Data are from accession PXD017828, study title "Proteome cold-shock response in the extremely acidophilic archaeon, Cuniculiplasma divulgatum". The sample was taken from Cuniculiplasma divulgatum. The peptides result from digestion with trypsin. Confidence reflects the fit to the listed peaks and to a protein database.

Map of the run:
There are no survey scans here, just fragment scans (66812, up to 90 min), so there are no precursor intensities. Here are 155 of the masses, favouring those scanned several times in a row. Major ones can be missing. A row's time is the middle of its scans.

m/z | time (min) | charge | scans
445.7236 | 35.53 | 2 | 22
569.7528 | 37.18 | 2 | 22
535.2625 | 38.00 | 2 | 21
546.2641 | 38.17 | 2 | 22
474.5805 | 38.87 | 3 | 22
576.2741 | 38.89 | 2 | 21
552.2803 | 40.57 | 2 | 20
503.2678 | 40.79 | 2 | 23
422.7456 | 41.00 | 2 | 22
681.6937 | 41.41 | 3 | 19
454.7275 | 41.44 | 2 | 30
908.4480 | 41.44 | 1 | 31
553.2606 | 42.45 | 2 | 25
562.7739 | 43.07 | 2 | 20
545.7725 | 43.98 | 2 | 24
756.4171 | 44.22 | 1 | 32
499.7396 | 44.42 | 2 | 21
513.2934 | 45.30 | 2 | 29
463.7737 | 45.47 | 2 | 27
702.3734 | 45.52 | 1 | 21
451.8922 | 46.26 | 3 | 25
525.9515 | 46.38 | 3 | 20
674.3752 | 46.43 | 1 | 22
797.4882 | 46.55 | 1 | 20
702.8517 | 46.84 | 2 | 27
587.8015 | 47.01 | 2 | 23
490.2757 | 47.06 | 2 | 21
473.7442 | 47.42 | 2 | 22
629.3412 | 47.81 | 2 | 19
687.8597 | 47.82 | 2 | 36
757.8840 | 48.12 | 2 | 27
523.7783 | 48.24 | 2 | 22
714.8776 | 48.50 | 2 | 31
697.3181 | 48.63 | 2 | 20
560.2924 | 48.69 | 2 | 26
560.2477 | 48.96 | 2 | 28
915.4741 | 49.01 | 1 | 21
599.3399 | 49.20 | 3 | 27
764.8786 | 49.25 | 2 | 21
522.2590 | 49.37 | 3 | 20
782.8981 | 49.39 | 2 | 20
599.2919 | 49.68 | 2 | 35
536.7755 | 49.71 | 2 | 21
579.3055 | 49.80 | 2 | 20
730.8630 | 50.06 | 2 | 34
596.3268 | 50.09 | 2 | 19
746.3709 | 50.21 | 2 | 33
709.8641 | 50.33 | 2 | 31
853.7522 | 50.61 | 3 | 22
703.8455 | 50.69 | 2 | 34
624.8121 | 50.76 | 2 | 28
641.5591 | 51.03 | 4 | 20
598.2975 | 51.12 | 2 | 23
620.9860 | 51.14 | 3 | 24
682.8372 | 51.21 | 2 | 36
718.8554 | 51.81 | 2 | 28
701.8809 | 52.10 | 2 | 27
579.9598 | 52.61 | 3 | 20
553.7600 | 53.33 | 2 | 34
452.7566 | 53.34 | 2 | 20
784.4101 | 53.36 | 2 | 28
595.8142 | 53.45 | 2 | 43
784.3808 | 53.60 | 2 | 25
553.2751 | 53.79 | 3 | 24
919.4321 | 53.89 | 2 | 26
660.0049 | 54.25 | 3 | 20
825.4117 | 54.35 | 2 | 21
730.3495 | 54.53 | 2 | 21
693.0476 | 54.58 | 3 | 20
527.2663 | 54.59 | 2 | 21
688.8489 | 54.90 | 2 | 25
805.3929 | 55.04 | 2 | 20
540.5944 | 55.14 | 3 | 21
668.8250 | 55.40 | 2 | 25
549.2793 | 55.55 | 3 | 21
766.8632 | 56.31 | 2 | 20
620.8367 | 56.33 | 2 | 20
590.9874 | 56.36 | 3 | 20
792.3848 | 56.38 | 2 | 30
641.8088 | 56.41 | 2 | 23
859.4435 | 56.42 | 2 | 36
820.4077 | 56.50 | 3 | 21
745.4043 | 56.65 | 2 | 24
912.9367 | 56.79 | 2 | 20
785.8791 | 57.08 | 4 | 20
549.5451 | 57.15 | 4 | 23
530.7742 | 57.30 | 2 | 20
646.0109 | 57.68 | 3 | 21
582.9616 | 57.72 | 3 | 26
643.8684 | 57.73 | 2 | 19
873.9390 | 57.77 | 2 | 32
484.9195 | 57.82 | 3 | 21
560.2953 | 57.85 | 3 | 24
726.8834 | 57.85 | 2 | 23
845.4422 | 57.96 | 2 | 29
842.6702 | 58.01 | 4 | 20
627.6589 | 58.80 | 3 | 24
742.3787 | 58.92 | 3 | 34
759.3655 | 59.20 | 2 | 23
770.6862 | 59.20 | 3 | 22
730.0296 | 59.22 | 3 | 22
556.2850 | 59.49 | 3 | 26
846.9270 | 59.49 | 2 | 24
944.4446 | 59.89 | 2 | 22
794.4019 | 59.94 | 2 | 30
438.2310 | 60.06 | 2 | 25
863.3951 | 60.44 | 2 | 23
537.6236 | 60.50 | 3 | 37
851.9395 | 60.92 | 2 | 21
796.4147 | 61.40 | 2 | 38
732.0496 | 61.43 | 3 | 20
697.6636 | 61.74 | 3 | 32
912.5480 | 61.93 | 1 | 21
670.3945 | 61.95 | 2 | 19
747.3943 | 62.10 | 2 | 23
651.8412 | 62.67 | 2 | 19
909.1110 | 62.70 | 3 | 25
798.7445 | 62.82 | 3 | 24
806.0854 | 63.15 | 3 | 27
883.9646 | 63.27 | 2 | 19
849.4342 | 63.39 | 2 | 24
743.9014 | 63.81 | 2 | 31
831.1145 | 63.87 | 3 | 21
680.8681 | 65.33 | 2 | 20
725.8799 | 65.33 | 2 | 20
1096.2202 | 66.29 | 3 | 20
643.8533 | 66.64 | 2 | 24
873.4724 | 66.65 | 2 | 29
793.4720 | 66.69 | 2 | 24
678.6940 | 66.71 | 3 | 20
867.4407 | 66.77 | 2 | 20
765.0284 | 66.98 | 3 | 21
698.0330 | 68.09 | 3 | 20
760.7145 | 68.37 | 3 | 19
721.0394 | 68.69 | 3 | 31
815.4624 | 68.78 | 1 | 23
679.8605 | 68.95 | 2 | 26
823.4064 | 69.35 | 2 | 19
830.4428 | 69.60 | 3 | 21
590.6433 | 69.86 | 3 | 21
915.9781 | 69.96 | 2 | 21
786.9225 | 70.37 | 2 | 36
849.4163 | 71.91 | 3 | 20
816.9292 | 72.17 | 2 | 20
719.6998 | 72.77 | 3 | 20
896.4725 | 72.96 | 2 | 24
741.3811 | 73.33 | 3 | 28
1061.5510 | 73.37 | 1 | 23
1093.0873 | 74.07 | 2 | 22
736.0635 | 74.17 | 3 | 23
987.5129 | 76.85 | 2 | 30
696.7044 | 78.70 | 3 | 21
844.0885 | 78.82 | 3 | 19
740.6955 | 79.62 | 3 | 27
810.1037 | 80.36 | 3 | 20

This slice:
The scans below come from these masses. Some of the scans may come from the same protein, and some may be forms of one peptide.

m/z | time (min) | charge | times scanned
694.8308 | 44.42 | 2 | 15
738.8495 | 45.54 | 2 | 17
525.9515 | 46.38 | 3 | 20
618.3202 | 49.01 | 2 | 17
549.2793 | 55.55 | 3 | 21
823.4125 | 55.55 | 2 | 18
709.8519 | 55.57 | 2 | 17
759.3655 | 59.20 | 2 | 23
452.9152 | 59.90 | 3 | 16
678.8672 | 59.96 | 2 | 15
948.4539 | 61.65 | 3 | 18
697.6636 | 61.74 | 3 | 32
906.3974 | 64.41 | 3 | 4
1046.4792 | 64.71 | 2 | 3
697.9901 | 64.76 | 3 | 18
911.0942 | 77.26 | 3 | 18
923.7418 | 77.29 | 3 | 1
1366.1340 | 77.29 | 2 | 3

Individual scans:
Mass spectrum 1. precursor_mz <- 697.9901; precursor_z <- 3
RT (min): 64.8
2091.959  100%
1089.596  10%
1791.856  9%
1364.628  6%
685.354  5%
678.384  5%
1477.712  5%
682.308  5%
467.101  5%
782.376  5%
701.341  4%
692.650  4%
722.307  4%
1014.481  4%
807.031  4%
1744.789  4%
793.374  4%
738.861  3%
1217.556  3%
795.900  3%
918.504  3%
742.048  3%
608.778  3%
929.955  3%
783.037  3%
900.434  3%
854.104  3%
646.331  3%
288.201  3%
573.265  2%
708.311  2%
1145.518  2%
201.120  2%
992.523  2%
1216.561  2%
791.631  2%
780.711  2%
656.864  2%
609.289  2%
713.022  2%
Assigned peaks:
* 900.43 = y8
* 1014.48 = y9
* 1145.52 = y10
* 573.27 = y10^2+
* 1216.56 = y11
* 608.78 = y11^2+
* 682.31 = y12^2+
* 738.86 = y13^2+
* 1791.86 = y16
* 2091.96 = prec
ID: N[+0.9840]GQSDLLFAMNTGHGEFPR
ID confidence: 65%
Runners-up: NGQ[+0.9840]SDLLFAMNTGHGEFPR, probability 10%
These differ only in where the modification sits.

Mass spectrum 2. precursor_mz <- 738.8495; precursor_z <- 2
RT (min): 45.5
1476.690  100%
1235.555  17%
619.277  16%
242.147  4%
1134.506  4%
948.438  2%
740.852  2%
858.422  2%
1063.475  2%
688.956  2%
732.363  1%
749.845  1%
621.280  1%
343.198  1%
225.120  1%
Assigned peaks:
* 619.28 = y5
* 732.36 = y6
* 948.44 = y8
* 1063.48 = y9
* 1134.51 = y10
* 1235.56 = y11
* 242.15 = b2
* 343.20 = b3
* 858.42 = b8
* 225.12 = b2-NH3
* 1476.69 = prec
ID: LQTADSEIPMEDK
ID confidence: 99%

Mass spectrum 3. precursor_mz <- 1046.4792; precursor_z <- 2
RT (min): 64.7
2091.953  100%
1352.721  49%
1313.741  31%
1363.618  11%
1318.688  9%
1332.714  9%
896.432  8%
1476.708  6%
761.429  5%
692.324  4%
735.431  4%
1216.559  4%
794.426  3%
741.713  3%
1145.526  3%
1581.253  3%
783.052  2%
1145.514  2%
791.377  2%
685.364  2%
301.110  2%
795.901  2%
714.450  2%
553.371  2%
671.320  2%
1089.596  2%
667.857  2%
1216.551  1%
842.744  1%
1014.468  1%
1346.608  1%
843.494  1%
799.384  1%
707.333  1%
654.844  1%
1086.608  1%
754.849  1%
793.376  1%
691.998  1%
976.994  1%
Assigned peaks:
* 799.38 = y7
* 1014.47 = y9
* 1145.51 = y10
* 1216.55 = y11
* 1363.62 = y12
* 1476.71 = y13
* 896.43 = y16^2+
* 301.11 = b3
* 1346.61 = y12-NH3
* 2091.95 = prec
ID: N[+0.9840]GQSDLLFAMNTGHGEFPR
ID confidence: 70%
Runners-up: NGQ[+0.9840]SDLLFAMNTGHGEFPR, probability 15%
These differ only in where the modification sits.

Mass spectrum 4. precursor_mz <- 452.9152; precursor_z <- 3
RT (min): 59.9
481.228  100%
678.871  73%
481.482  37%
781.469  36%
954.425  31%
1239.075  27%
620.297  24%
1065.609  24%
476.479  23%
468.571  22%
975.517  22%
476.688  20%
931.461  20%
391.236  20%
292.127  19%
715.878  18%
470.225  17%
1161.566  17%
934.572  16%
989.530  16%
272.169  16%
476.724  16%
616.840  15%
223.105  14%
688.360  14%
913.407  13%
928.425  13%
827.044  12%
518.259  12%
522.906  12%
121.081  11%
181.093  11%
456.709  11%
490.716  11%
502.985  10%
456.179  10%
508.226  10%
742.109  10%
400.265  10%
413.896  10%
Assigned peaks:
* 934.57 = y8
* 1065.61 = y9
* 292.13 = b2
* 678.87 = prec^2+
ID: YQMPVIHLIDK
ID confidence: 60%

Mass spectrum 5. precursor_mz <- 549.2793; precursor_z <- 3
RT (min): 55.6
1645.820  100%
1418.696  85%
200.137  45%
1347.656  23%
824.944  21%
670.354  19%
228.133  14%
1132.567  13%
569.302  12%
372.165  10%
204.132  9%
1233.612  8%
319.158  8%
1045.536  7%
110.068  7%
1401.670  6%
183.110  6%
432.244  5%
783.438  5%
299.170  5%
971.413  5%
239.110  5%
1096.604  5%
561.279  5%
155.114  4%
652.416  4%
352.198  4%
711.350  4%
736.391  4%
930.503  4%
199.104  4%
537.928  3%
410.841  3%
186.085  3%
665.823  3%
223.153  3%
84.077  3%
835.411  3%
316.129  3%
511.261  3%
Assigned peaks:
* 204.13 = y2
* 319.16 = y3
* 432.24 = y4
* 569.30 = y5
* 670.35 = y6
* 783.44 = y7
* 930.50 = y8
* 1045.54 = y9
* 1132.57 = y10
* 1233.61 = y11
* 1347.66 = y12
* 1418.70 = y13
* 511.26 = y14^3+
* 228.13 = b2
* 299.17 = b3
* 665.82 = y12-NH3^2+
* 1401.67 = y13-NH3
* 200.14 = a2
* 1645.82 = prec
* 352.20 = internal-ITH
ID: NLANTSDFITHIDGK
ID confidence: 99%

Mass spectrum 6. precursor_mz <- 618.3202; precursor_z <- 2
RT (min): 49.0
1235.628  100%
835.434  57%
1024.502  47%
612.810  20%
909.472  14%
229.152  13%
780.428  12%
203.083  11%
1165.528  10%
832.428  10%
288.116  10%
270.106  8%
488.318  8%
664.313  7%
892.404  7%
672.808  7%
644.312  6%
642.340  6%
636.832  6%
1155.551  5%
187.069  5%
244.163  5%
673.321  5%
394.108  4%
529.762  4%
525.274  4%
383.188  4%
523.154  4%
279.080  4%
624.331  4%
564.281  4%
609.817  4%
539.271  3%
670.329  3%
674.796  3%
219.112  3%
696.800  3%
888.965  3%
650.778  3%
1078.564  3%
Assigned peaks:
* 244.16 = y2
* 835.43 = y7
* 187.07 = b2
* 288.12 = b3
* 270.11 = b3-H2O
* 383.19 = b4-H2O
* 1235.63 = prec
ID: GETLPDLEHPK
ID confidence: 30%

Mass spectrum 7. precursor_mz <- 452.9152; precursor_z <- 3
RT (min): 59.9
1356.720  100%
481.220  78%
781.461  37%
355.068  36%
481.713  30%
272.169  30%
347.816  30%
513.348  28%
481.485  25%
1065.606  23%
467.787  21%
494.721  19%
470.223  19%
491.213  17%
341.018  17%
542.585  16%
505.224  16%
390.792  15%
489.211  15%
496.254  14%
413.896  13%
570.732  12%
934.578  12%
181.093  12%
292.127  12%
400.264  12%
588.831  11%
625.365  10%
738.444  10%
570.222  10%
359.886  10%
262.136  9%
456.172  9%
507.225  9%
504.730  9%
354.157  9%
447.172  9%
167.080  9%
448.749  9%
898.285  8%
Assigned peaks:
* 262.14 = y2
* 625.37 = y5
* 738.44 = y6
* 934.58 = y8
* 467.79 = y8^2+
* 1065.61 = y9
* 292.13 = b2
* 588.83 = y10-NH3^2+
* 1356.72 = prec
ID: YQMPVIHLIDK
ID confidence: 90%

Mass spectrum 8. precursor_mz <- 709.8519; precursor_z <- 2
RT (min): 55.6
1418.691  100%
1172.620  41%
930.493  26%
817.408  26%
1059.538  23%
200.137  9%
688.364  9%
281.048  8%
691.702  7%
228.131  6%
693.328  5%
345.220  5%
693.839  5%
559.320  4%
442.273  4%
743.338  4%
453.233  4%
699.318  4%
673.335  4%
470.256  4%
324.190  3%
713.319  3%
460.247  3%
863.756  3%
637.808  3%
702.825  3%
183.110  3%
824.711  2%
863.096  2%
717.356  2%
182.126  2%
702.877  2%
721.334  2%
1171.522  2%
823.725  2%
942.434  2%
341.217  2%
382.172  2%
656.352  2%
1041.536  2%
Assigned peaks:
* 930.49 = y8
* 1418.69 = prec
ID: ANTSDFITHIDGK
ID confidence: 45%
Runners-up: VSRGSGTQEQDVR, probability 15%
Another sequence also explains some of the peaks.

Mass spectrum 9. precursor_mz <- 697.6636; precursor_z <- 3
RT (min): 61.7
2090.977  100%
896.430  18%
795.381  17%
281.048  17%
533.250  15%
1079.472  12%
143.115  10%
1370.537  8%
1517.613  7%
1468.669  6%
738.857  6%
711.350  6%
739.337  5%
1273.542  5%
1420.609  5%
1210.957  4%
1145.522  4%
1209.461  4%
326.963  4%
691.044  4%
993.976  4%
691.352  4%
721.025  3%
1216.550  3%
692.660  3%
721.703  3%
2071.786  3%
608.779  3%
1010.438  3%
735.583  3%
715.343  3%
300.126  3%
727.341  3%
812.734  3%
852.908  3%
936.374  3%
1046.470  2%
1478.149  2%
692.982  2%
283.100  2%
Assigned peaks:
* 1145.52 = y10
* 1216.55 = y11
* 608.78 = y11^2+
* 738.86 = y13^2+
* 852.91 = y15^2+
* 896.43 = y16^2+
* 300.13 = b3
* 283.10 = b3-NH3
* 1468.67 = b14-H2O
* 2090.98 = prec
ID: NGQSDLLFAMNTGHGEFPR
ID confidence: 90%

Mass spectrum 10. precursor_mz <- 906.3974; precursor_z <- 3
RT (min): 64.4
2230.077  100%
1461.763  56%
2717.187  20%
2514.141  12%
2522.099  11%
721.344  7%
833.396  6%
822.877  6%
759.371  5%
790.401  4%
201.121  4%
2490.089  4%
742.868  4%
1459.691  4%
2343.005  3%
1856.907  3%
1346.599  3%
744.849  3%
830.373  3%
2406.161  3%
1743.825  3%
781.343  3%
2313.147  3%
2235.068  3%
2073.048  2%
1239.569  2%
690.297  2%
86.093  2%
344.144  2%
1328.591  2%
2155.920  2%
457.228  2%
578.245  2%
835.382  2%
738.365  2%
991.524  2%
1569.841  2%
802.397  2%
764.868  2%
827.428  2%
Assigned peaks:
* 835.38 = y7
* 2155.92 = y19
* 781.34 = y20^3+
* 201.12 = a2
* 2717.19 = prec
ID: DIFWMTGDEHDELGHVTEDSEVR
ID confidence: 60%

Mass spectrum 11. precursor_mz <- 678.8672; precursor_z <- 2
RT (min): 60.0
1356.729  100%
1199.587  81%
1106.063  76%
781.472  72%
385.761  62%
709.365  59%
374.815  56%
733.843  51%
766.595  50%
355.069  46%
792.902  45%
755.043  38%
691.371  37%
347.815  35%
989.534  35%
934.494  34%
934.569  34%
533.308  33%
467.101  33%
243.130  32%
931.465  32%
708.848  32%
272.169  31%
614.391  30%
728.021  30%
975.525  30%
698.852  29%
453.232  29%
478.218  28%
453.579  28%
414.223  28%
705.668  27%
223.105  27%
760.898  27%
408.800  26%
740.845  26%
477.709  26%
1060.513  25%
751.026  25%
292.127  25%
Assigned peaks:
* 934.57 = y8
* 533.31 = y9^2+
* 292.13 = b2
* 1356.73 = prec
ID: YQMPVIHLIDK
ID confidence: 60%

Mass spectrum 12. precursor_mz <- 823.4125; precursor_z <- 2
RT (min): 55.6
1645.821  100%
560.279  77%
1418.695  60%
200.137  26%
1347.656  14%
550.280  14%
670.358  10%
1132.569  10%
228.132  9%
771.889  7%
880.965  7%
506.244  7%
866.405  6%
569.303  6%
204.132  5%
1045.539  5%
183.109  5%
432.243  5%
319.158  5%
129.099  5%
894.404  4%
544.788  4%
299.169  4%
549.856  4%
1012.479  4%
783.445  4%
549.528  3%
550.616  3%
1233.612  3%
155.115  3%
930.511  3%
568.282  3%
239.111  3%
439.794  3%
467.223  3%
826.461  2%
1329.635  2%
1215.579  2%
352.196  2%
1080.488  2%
The same neutral mass as scan 5, in a different charge state and at about the same time. The peaks in common include scan 5's y6, y7, y8, y9, y10, y11, y12 and y13.
Assigned peaks:
* 204.13 = y2
* 319.16 = y3
* 432.24 = y4
* 569.30 = y5
* 670.36 = y6
* 783.45 = y7
* 930.51 = y8
* 1045.54 = y9
* 1132.57 = y10
* 1233.61 = y11
* 1347.66 = y12
* 1418.70 = y13
* 228.13 = b2
* 299.17 = b3
* 1215.58 = y11-H2O
* 1329.64 = y12-H2O
* 200.14 = a2
* 1645.82 = prec
* 352.20 = internal-ITH
* 467.22 = internal-THID
ID: NLANTSDFITHIDGK
ID confidence: 99%

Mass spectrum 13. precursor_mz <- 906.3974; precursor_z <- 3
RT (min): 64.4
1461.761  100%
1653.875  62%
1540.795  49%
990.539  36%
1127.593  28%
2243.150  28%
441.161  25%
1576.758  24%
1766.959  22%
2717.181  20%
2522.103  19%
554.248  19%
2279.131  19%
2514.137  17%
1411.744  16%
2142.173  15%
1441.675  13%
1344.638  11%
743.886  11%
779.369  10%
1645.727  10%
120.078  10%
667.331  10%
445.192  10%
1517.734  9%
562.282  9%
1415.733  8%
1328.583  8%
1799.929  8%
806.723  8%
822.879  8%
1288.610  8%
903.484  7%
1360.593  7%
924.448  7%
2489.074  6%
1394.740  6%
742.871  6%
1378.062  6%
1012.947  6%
Assigned peaks:
* 1012.95 = y18^2+
* 2489.07 = y21
* 2717.18 = prec
* 120.08 = imm. F
ID: DIFWMTGDEHDELGHVTEDSEVR
ID confidence: 60%

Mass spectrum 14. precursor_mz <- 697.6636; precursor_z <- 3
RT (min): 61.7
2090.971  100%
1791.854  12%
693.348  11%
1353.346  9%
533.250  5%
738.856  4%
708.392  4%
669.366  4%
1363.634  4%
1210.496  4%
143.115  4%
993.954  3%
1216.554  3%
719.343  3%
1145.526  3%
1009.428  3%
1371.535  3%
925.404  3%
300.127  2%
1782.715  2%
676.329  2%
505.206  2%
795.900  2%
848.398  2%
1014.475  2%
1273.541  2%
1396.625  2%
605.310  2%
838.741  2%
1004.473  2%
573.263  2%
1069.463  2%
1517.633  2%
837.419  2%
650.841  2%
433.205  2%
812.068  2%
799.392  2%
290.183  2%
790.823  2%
The same precursor as scan 9 and at about the same time. The peaks in common include that scan's b3, y10, y11 and y13^2+.
Assigned peaks:
* 605.31 = y5
* 799.39 = y7
* 1014.48 = y9
* 1145.53 = y10
* 573.26 = y10^2+
* 1216.55 = y11
* 1363.63 = y12
* 738.86 = y13^2+
* 1791.85 = y16
* 300.13 = b3
* 2090.97 = prec
ID: NGQSDLLFAMNTGHGEFPR
ID confidence: 90%

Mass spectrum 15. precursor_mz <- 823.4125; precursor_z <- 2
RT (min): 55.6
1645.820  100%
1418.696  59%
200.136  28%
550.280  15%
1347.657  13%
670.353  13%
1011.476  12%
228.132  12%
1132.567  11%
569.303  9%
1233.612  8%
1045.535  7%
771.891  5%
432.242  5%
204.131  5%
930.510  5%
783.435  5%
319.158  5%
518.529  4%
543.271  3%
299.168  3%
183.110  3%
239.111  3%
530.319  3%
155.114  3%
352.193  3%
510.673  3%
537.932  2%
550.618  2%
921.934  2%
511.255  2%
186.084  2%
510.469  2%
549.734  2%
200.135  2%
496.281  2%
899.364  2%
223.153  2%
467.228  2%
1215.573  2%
The same precursor as scan 12 and at about the same time. The peaks in common include scan 12's y6, y7, y8, y9, y10, y11, y12 and y13.
Assigned peaks:
* 204.13 = y2
* 319.16 = y3
* 432.24 = y4
* 569.30 = y5
* 670.35 = y6
* 783.44 = y7
* 930.51 = y8
* 1045.54 = y9
* 1132.57 = y10
* 1233.61 = y11
* 1347.66 = y12
* 1418.70 = y13
* 228.13 = b2
* 299.17 = b3
* 200.14 = a2
* 1645.82 = prec
* 467.23 = internal-THID
ID: NLANTSDFITHIDGK
ID confidence: 99%

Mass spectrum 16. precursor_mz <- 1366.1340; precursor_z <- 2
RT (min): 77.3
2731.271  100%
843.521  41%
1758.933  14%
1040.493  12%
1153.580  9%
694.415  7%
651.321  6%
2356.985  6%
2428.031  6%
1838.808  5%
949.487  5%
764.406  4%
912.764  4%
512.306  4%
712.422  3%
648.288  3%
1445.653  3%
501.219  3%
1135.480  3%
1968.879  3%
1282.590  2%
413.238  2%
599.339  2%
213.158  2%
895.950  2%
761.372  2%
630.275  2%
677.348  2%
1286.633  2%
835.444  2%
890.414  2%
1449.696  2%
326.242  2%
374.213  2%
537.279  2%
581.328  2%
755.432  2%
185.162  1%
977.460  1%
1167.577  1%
Assigned peaks:
* 374.21 = y3
* 537.28 = y4
* 651.32 = y5
* 764.41 = y6
* 835.44 = y7
* 949.49 = y8
* 1282.59 = y11
* 1445.65 = y12
* 213.16 = b2
* 326.24 = b3
* 755.43 = b8
* 1286.63 = b12
* 1449.70 = b13
* 2731.27 = prec
ID: IVLASGDVEEC[+57.0215]IYDSMNALNYAQR
ID confidence: 85%
Runners-up: IVLASDGVEEC[+57.0215]IYDSMNALNYAQR, probability 5%
These differ by one swap of neighbours.

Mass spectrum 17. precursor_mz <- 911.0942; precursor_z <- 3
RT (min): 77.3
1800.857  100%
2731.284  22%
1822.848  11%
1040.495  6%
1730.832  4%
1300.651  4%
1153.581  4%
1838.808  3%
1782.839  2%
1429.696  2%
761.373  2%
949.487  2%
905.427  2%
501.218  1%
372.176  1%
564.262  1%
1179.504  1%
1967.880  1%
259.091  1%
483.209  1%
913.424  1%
Assigned peaks:
* 949.49 = y8
* 1967.88 = b18
* 905.43 = prec-NH3^3+
* 2731.28 = prec
ID: IVLASGDVEEC[+57.0215]IYDSMNALNYAQR
ID confidence: 60%

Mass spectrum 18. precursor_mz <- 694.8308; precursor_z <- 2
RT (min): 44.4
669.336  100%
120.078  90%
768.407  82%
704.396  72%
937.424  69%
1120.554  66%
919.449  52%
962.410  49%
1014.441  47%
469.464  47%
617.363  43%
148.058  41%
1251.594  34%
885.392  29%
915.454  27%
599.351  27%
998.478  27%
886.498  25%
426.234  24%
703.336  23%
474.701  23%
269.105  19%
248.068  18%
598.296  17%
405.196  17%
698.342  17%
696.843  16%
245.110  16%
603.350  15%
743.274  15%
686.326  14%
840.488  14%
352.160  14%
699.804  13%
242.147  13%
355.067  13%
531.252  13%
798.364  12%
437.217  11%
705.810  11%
Assigned peaks:
* 1120.55 = y10
* 1251.59 = y11
* 269.11 = b2
* 743.27 = b6
* 437.22 = y8-NH3^2+
* 686.33 = prec-NH3^2+
ID: HMTEDEILSASR
ID confidence: 90%

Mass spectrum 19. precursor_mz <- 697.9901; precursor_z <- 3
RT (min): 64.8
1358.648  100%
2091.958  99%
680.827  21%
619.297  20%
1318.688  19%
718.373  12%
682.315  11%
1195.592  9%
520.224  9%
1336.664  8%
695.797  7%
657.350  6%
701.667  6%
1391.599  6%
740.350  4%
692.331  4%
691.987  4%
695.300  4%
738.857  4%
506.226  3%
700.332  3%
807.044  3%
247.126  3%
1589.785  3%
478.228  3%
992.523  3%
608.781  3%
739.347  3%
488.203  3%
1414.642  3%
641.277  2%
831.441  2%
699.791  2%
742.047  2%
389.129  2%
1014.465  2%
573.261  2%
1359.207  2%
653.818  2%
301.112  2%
Against scan 9, this peptide measures about 0.98 Da heavier. Shared peaks include scan 9's y11^2+ and y13^2+. Shifted by that mass: that scan's b3 to 301.11.
Assigned peaks:
* 1014.47 = y9
* 573.26 = y10^2+
* 608.78 = y11^2+
* 682.32 = y12^2+
* 738.86 = y13^2+
* 1589.79 = y14
* 301.11 = b3
* 691.99 = prec-H2O^3+
* 2091.96 = prec
ID: N[+0.9840]GQSDLLFAMNTGHGEFPR
ID confidence: 70%
Runners-up: NGQ[+0.9840]SDLLFAMNTGHGEFPR, probability 15%
These differ only in where the modification sits.

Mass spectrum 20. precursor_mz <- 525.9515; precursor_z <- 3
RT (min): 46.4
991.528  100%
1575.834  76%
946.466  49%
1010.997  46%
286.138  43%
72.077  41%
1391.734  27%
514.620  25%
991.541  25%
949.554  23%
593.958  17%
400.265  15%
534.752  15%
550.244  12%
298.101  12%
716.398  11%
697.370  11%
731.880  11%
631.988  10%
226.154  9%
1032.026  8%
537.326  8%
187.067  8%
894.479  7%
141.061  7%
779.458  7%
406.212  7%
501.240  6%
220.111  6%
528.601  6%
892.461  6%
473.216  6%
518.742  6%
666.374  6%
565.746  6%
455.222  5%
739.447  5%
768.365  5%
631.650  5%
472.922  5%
Assigned peaks:
* 400.27 = y3
* 537.33 = y4
* 666.37 = y5
* 779.46 = y6
* 894.48 = y7
* 991.53 = y8
* 1391.73 = y12
* 731.88 = y13^2+
* 892.46 = b9-H2O
ID: LAGETLPDLEHPKR
ID confidence: 99%

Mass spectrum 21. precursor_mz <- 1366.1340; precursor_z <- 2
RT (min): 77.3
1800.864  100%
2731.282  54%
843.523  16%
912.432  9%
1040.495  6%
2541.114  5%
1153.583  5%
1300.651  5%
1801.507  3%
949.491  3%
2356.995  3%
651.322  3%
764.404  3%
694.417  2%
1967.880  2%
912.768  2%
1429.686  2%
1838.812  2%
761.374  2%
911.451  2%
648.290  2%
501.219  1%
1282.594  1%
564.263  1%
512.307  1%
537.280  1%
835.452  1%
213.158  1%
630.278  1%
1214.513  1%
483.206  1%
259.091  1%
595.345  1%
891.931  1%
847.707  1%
The same precursor as scan 16 and at about the same time. Shared peaks include scan 16's b2, y4, y5, y6, y7, y8 and y11.
Assigned peaks:
* 537.28 = y4
* 651.32 = y5
* 764.40 = y6
* 835.45 = y7
* 949.49 = y8
* 1282.59 = y11
* 213.16 = b2
* 1967.88 = b18
* 2731.28 = prec
ID: IVLASGDVEEC[+57.0215]IYDSMNALNYAQR
ID confidence: 90%

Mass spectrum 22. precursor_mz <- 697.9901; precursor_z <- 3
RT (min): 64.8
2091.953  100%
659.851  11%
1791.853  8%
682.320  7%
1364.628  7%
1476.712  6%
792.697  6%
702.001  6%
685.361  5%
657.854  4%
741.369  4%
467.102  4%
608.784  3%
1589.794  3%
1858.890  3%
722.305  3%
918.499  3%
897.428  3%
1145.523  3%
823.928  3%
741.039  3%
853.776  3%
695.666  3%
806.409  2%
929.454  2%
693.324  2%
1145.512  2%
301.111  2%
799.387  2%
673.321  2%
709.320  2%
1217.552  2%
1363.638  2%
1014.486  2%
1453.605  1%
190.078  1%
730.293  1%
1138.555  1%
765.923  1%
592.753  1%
Against scan 9, the neutral mass is about 0.98 Da heavier. Recurring here: that scan's y10 and y11^2+. Moved by the same mass: that scan's b3 to 301.11.
Assigned peaks:
* 799.39 = y7
* 1014.49 = y9
* 1145.51 = y10
* 608.78 = y11^2+
* 1363.64 = y12
* 682.32 = y12^2+
* 1476.71 = y13
* 1589.79 = y14
* 1791.85 = y16
* 301.11 = b3
* 673.32 = y12-H2O^2+
* 929.45 = b9-H2O
* 2091.95 = prec
ID: N[+0.9840]GQSDLLFAMNTGHGEFPR
ID confidence: 75%
Runners-up: NGQ[+0.9840]SDLLFAMNTGHGEFPR, probability 10%
These differ only in where the modification sits.

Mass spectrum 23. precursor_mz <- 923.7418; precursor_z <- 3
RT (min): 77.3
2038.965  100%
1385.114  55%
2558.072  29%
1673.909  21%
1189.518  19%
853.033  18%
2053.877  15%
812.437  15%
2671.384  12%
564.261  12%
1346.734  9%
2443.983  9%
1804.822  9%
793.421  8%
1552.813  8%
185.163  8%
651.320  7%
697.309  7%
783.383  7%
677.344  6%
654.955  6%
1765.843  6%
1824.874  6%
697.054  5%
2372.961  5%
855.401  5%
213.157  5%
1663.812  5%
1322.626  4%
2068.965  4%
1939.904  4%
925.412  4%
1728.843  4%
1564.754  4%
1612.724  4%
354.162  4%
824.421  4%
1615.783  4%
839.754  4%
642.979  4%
Assigned peaks:
* 651.32 = y5
* 2372.96 = y20
* 2443.98 = y21
* 213.16 = b2
* 185.16 = a2
* 1385.11 = prec^2+
ID: IVLASGDVEEC[+57.0215]IYDSMNALNYAQR plus a calcium ion in place of two protons (+37.947 Da), site not determined
ID confidence: 40%

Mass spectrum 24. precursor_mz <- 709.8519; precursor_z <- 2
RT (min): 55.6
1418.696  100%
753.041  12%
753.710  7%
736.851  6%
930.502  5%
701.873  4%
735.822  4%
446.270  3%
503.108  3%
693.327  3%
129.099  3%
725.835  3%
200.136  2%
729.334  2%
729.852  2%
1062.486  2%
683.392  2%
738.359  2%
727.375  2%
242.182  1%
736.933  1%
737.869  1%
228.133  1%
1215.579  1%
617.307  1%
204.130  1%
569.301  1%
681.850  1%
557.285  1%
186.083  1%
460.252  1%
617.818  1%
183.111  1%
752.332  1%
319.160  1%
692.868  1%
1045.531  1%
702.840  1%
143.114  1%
Relative to scan 12, the neutral mass is about 227.12 Da lighter. Shared peaks include that scan's y2, y3, y5, y8 and y9.
Assigned peaks:
* 204.13 = y2
* 319.16 = y3
* 569.30 = y5
* 930.50 = y8
* 1045.53 = y9
* 617.31 = y11^2+
* 1418.70 = prec
ID: ANTSDFITHIDGK
ID confidence: 90%

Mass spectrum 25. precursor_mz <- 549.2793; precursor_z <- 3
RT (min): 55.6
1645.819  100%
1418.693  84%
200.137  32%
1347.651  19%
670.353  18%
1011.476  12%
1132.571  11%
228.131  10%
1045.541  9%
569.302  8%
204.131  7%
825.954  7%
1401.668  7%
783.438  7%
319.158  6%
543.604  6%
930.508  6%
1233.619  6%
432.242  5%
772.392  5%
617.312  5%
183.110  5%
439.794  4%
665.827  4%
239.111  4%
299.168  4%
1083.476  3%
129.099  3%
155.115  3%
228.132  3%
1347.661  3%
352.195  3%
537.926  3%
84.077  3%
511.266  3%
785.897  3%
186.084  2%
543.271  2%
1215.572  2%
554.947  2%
Same precursor as scan 5 and at about the same time. The peaks in common include scan 5's y7, y8, y9, y10, y11, y12, y13 and y14^3+.
Assigned peaks:
* 204.13 = y2
* 319.16 = y3
* 432.24 = y4
* 569.30 = y5
* 670.35 = y6
* 783.44 = y7
* 930.51 = y8
* 1045.54 = y9
* 1132.57 = y10
* 1233.62 = y11
* 617.31 = y11^2+
* 1347.65 = y12
* 1418.69 = y13
* 511.27 = y14^3+
* 228.13 = b2
* 299.17 = b3
* 665.83 = y12-NH3^2+
* 1401.67 = y13-NH3
* 200.14 = a2
* 543.27 = prec-H2O^3+
* 543.60 = prec-NH3^3+
* 1645.82 = prec
ID: NLANTSDFITHIDGK
ID confidence: 99%

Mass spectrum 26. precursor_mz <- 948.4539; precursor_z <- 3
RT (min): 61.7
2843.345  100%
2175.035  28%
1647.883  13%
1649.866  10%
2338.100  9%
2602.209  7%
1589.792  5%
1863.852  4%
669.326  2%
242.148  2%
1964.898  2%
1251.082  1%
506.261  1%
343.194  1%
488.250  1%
Assigned peaks:
* 1863.85 = y16
* 1964.90 = y17
* 2175.04 = y19
* 2338.10 = y20
* 1251.08 = y21^2+
* 2602.21 = y22
* 242.15 = b2
* 343.19 = b3
* 506.26 = b4
* 669.33 = b5
* 488.25 = b4-H2O
* 2843.35 = prec
ID: LQTYYPITPASDESTIMEEHNYIK
ID confidence: 90%

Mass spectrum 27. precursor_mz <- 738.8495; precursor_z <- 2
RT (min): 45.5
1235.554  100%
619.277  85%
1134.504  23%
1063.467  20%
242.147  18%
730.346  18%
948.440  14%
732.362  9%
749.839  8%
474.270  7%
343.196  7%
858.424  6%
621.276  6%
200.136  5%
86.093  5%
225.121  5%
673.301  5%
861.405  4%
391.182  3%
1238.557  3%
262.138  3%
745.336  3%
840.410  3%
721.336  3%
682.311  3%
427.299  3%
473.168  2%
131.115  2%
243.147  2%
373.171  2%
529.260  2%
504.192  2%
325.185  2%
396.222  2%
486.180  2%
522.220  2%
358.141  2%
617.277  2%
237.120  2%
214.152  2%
Same precursor as scan 2 and at about the same time. Shared peaks include scan 2's b3, b8, y5, y6, y8, y9, y10 and y11.
Assigned peaks:
* 262.14 = y2
* 391.18 = y3
* 522.22 = y4
* 619.28 = y5
* 732.36 = y6
* 861.41 = y7
* 948.44 = y8
* 1063.47 = y9
* 1134.50 = y10
* 1235.55 = y11
* 682.31 = y12^2+
* 242.15 = b2
* 343.20 = b3
* 529.26 = b5
* 745.34 = b7
* 858.42 = b8
* 373.17 = y3-H2O
* 673.30 = y12-H2O^2+
* 225.12 = b2-NH3
* 325.19 = b3-H2O
* 396.22 = b4-H2O
* 840.41 = b8-H2O
* 214.15 = a2
* 730.35 = prec-NH3^2+
* 473.17 = internal-PMED
ID: LQTADSEIPMEDK
ID confidence: 99%

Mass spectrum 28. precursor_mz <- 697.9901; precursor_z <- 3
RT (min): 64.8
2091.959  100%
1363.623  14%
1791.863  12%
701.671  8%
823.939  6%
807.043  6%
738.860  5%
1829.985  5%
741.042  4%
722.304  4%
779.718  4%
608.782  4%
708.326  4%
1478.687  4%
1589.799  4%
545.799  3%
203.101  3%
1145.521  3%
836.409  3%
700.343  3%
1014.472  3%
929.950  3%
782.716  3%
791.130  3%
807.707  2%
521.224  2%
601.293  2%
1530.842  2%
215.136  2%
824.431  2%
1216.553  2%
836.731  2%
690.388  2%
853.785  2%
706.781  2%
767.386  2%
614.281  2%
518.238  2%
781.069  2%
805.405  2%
Compared with scan 9, the neutral mass is about 0.98 Da heavier. Shared peaks include scan 9's y10, y11, y11^2+ and y13^2+.
Assigned peaks:
* 1014.47 = y9
* 1145.52 = y10
* 1216.55 = y11
* 608.78 = y11^2+
* 1363.62 = y12
* 738.86 = y13^2+
* 1589.80 = y14
* 1791.86 = y16
* 2091.96 = prec
ID: N[+0.9840]GQSDLLFAMNTGHGEFPR
ID confidence: 65%
Runners-up: NGQ[+0.9840]SDLLFAMNTGHGEFPR, probability 15%; NGQSDLLFAMNTGHGEFPR via the M+1 peak, probability 10%

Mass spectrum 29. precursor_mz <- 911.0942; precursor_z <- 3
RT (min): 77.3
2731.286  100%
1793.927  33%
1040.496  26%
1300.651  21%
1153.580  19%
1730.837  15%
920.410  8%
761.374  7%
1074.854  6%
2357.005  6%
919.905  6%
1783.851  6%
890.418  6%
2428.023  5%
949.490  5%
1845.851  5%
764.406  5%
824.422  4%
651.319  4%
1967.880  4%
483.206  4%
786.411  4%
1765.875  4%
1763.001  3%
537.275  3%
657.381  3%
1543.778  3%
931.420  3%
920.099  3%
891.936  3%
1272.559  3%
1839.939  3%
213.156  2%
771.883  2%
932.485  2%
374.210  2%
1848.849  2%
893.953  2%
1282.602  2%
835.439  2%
The same neutral mass as scan 16, in a different charge state and at about the same time. Shared peaks include scan 16's b2, y3, y4, y5, y6, y7, y8 and y11.
Assigned peaks:
* 374.21 = y3
* 537.28 = y4
* 651.32 = y5
* 764.41 = y6
* 835.44 = y7
* 949.49 = y8
* 1282.60 = y11
* 213.16 = b2
* 1967.88 = b18
ID: IVLASGDVEEC[+57.0215]IYDSMNALNYAQR
ID confidence: 90%

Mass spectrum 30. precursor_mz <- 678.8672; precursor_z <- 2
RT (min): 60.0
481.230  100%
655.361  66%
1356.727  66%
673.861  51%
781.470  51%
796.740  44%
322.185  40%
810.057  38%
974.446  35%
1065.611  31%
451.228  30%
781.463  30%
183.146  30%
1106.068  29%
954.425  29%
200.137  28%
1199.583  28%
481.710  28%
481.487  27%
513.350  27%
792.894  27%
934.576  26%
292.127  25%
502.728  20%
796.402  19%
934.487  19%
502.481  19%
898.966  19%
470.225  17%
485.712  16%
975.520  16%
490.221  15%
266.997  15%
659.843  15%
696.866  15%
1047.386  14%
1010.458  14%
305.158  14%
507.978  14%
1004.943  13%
The same neutral mass as scan 7, in a different charge state and at about the same time. Shared peaks include that scan's b2, y8 and y9.
Assigned peaks:
* 934.58 = y8
* 1065.61 = y9
* 292.13 = b2
* 1356.73 = prec
ID: YQMPVIHLIDK
ID confidence: 60%

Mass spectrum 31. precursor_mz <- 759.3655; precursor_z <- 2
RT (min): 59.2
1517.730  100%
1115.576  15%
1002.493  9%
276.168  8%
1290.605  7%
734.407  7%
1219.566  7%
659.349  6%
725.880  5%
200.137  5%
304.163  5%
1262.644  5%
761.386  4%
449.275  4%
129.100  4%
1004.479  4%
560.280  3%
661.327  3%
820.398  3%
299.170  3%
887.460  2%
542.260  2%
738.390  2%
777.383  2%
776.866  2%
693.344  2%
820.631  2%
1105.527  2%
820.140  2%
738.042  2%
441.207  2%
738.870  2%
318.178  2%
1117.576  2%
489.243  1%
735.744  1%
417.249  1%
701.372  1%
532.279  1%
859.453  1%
Against scan 12, the neutral mass is about 128.09 Da lighter. Recurring here: that scan's b3. Moved by the same mass: scan 12's y5 to 441.21 (y4 here), y6 to 542.26 (y5 here), y10 to 1004.48 (y9 here), y11 to 1105.53 (y10 here), y12 to 1219.57 (y11 here).
Assigned peaks:
* 441.21 = y4
* 542.26 = y5
* 1004.48 = y9
* 1105.53 = y10
* 1219.57 = y11
* 1290.61 = y12
* 299.17 = b3
* 693.34 = y13-H2O^2+
* 200.14 = a2
* 1517.73 = prec
ID: NLANTSDFITHIDG
ID confidence: 90%

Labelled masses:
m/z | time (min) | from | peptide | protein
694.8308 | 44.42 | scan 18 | HMTEDEILSASR | 2-oxoglutarate synthase subunit KorA (A0A1N5VI61)
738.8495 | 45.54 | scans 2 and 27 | LQTADSEIPMEDK | 2-oxoglutarate synthase subunit KorA (A0A1N5VI61)
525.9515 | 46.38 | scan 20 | LAGETLPDLEHPKR | 2-oxoglutarate synthase subunit KorA (A0A1N5VI61)
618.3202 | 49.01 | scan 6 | GETLPDLEHPK (only a guess) | 2-oxoglutarate synthase subunit KorA (A0A1N5VI61), if the peptide is right
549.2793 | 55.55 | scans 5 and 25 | NLANTSDFITHIDGK | 2-oxoglutarate synthase subunit KorA (A0A1N5VI61)
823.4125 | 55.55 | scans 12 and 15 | NLANTSDFITHIDGK | 2-oxoglutarate synthase subunit KorA (A0A1N5VI61)
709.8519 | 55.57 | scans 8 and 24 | ANTSDFITHIDGK | 2-oxoglutarate synthase subunit KorA (A0A1N5VI61)
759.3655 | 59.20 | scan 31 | NLANTSDFITHIDG | 2-oxoglutarate synthase subunit KorA (A0A1N5VI61)
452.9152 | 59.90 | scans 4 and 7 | YQMPVIHLIDK | 2-oxoglutarate synthase subunit KorA (A0A1N5VI61)
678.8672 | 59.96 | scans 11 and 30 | YQMPVIHLIDK (uncertain) | 2-oxoglutarate synthase subunit KorA (A0A1N5VI61), if the peptide is right
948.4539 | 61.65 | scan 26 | LQTYYPITPASDESTIMEEHNYIK | 2-oxoglutarate synthase subunit KorA (A0A1N5VI61)
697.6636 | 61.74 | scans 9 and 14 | NGQSDLLFAMNTGHGEFPR | 2-oxoglutarate synthase subunit KorA (A0A1N5VI61)
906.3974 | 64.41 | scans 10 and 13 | DIFWMTGDEHDELGHVTEDSEVR (uncertain) | 2-oxoglutarate synthase subunit KorA (A0A1N5VI61), if the peptide is right
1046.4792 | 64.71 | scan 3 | N[+0.9840]GQSDLLFAMNTGHGEFPR (site uncertain) | 2-oxoglutarate synthase subunit KorA (A0A1N5VI61)
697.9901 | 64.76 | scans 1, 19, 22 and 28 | N[+0.9840]GQSDLLFAMNTGHGEFPR (site uncertain) | 2-oxoglutarate synthase subunit KorA (A0A1N5VI61)
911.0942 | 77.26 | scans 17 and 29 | IVLASGDVEEC[+57.0215]IYDSMNALNYAQR | 2-oxoglutarate synthase subunit KorA (A0A1N5VI61)
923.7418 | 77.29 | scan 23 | IVLASGDVEEC[+57.0215]IYDSMNALNYAQR and a calcium ion in place of two protons (+37.947 Da), position not fixed by the fragments (only a guess) | 2-oxoglutarate synthase subunit KorA (A0A1N5VI61), if the peptide is right
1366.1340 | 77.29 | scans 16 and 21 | IVLASGDVEEC[+57.0215]IYDSMNALNYAQR | 2-oxoglutarate synthase subunit KorA (A0A1N5VI61)

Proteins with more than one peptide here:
- Scans 2, 3, 5, 7, 9, 12, 14, 15, 16, 18, 19, 20, 21, 22, 24, 25, 26, 27, 28, 29 and 31: 10 peptides of 2-oxoglutarate synthase subunit KorA (CPM_1378, A0A1N5VI61). These scans cover residues 220-233, 253-276, 359-427, 496-508 and 605-616 of its 634 residues. Scans 1, 4, 6, 8, 10, 11, 13, 17, 23 and 30 may belong here too.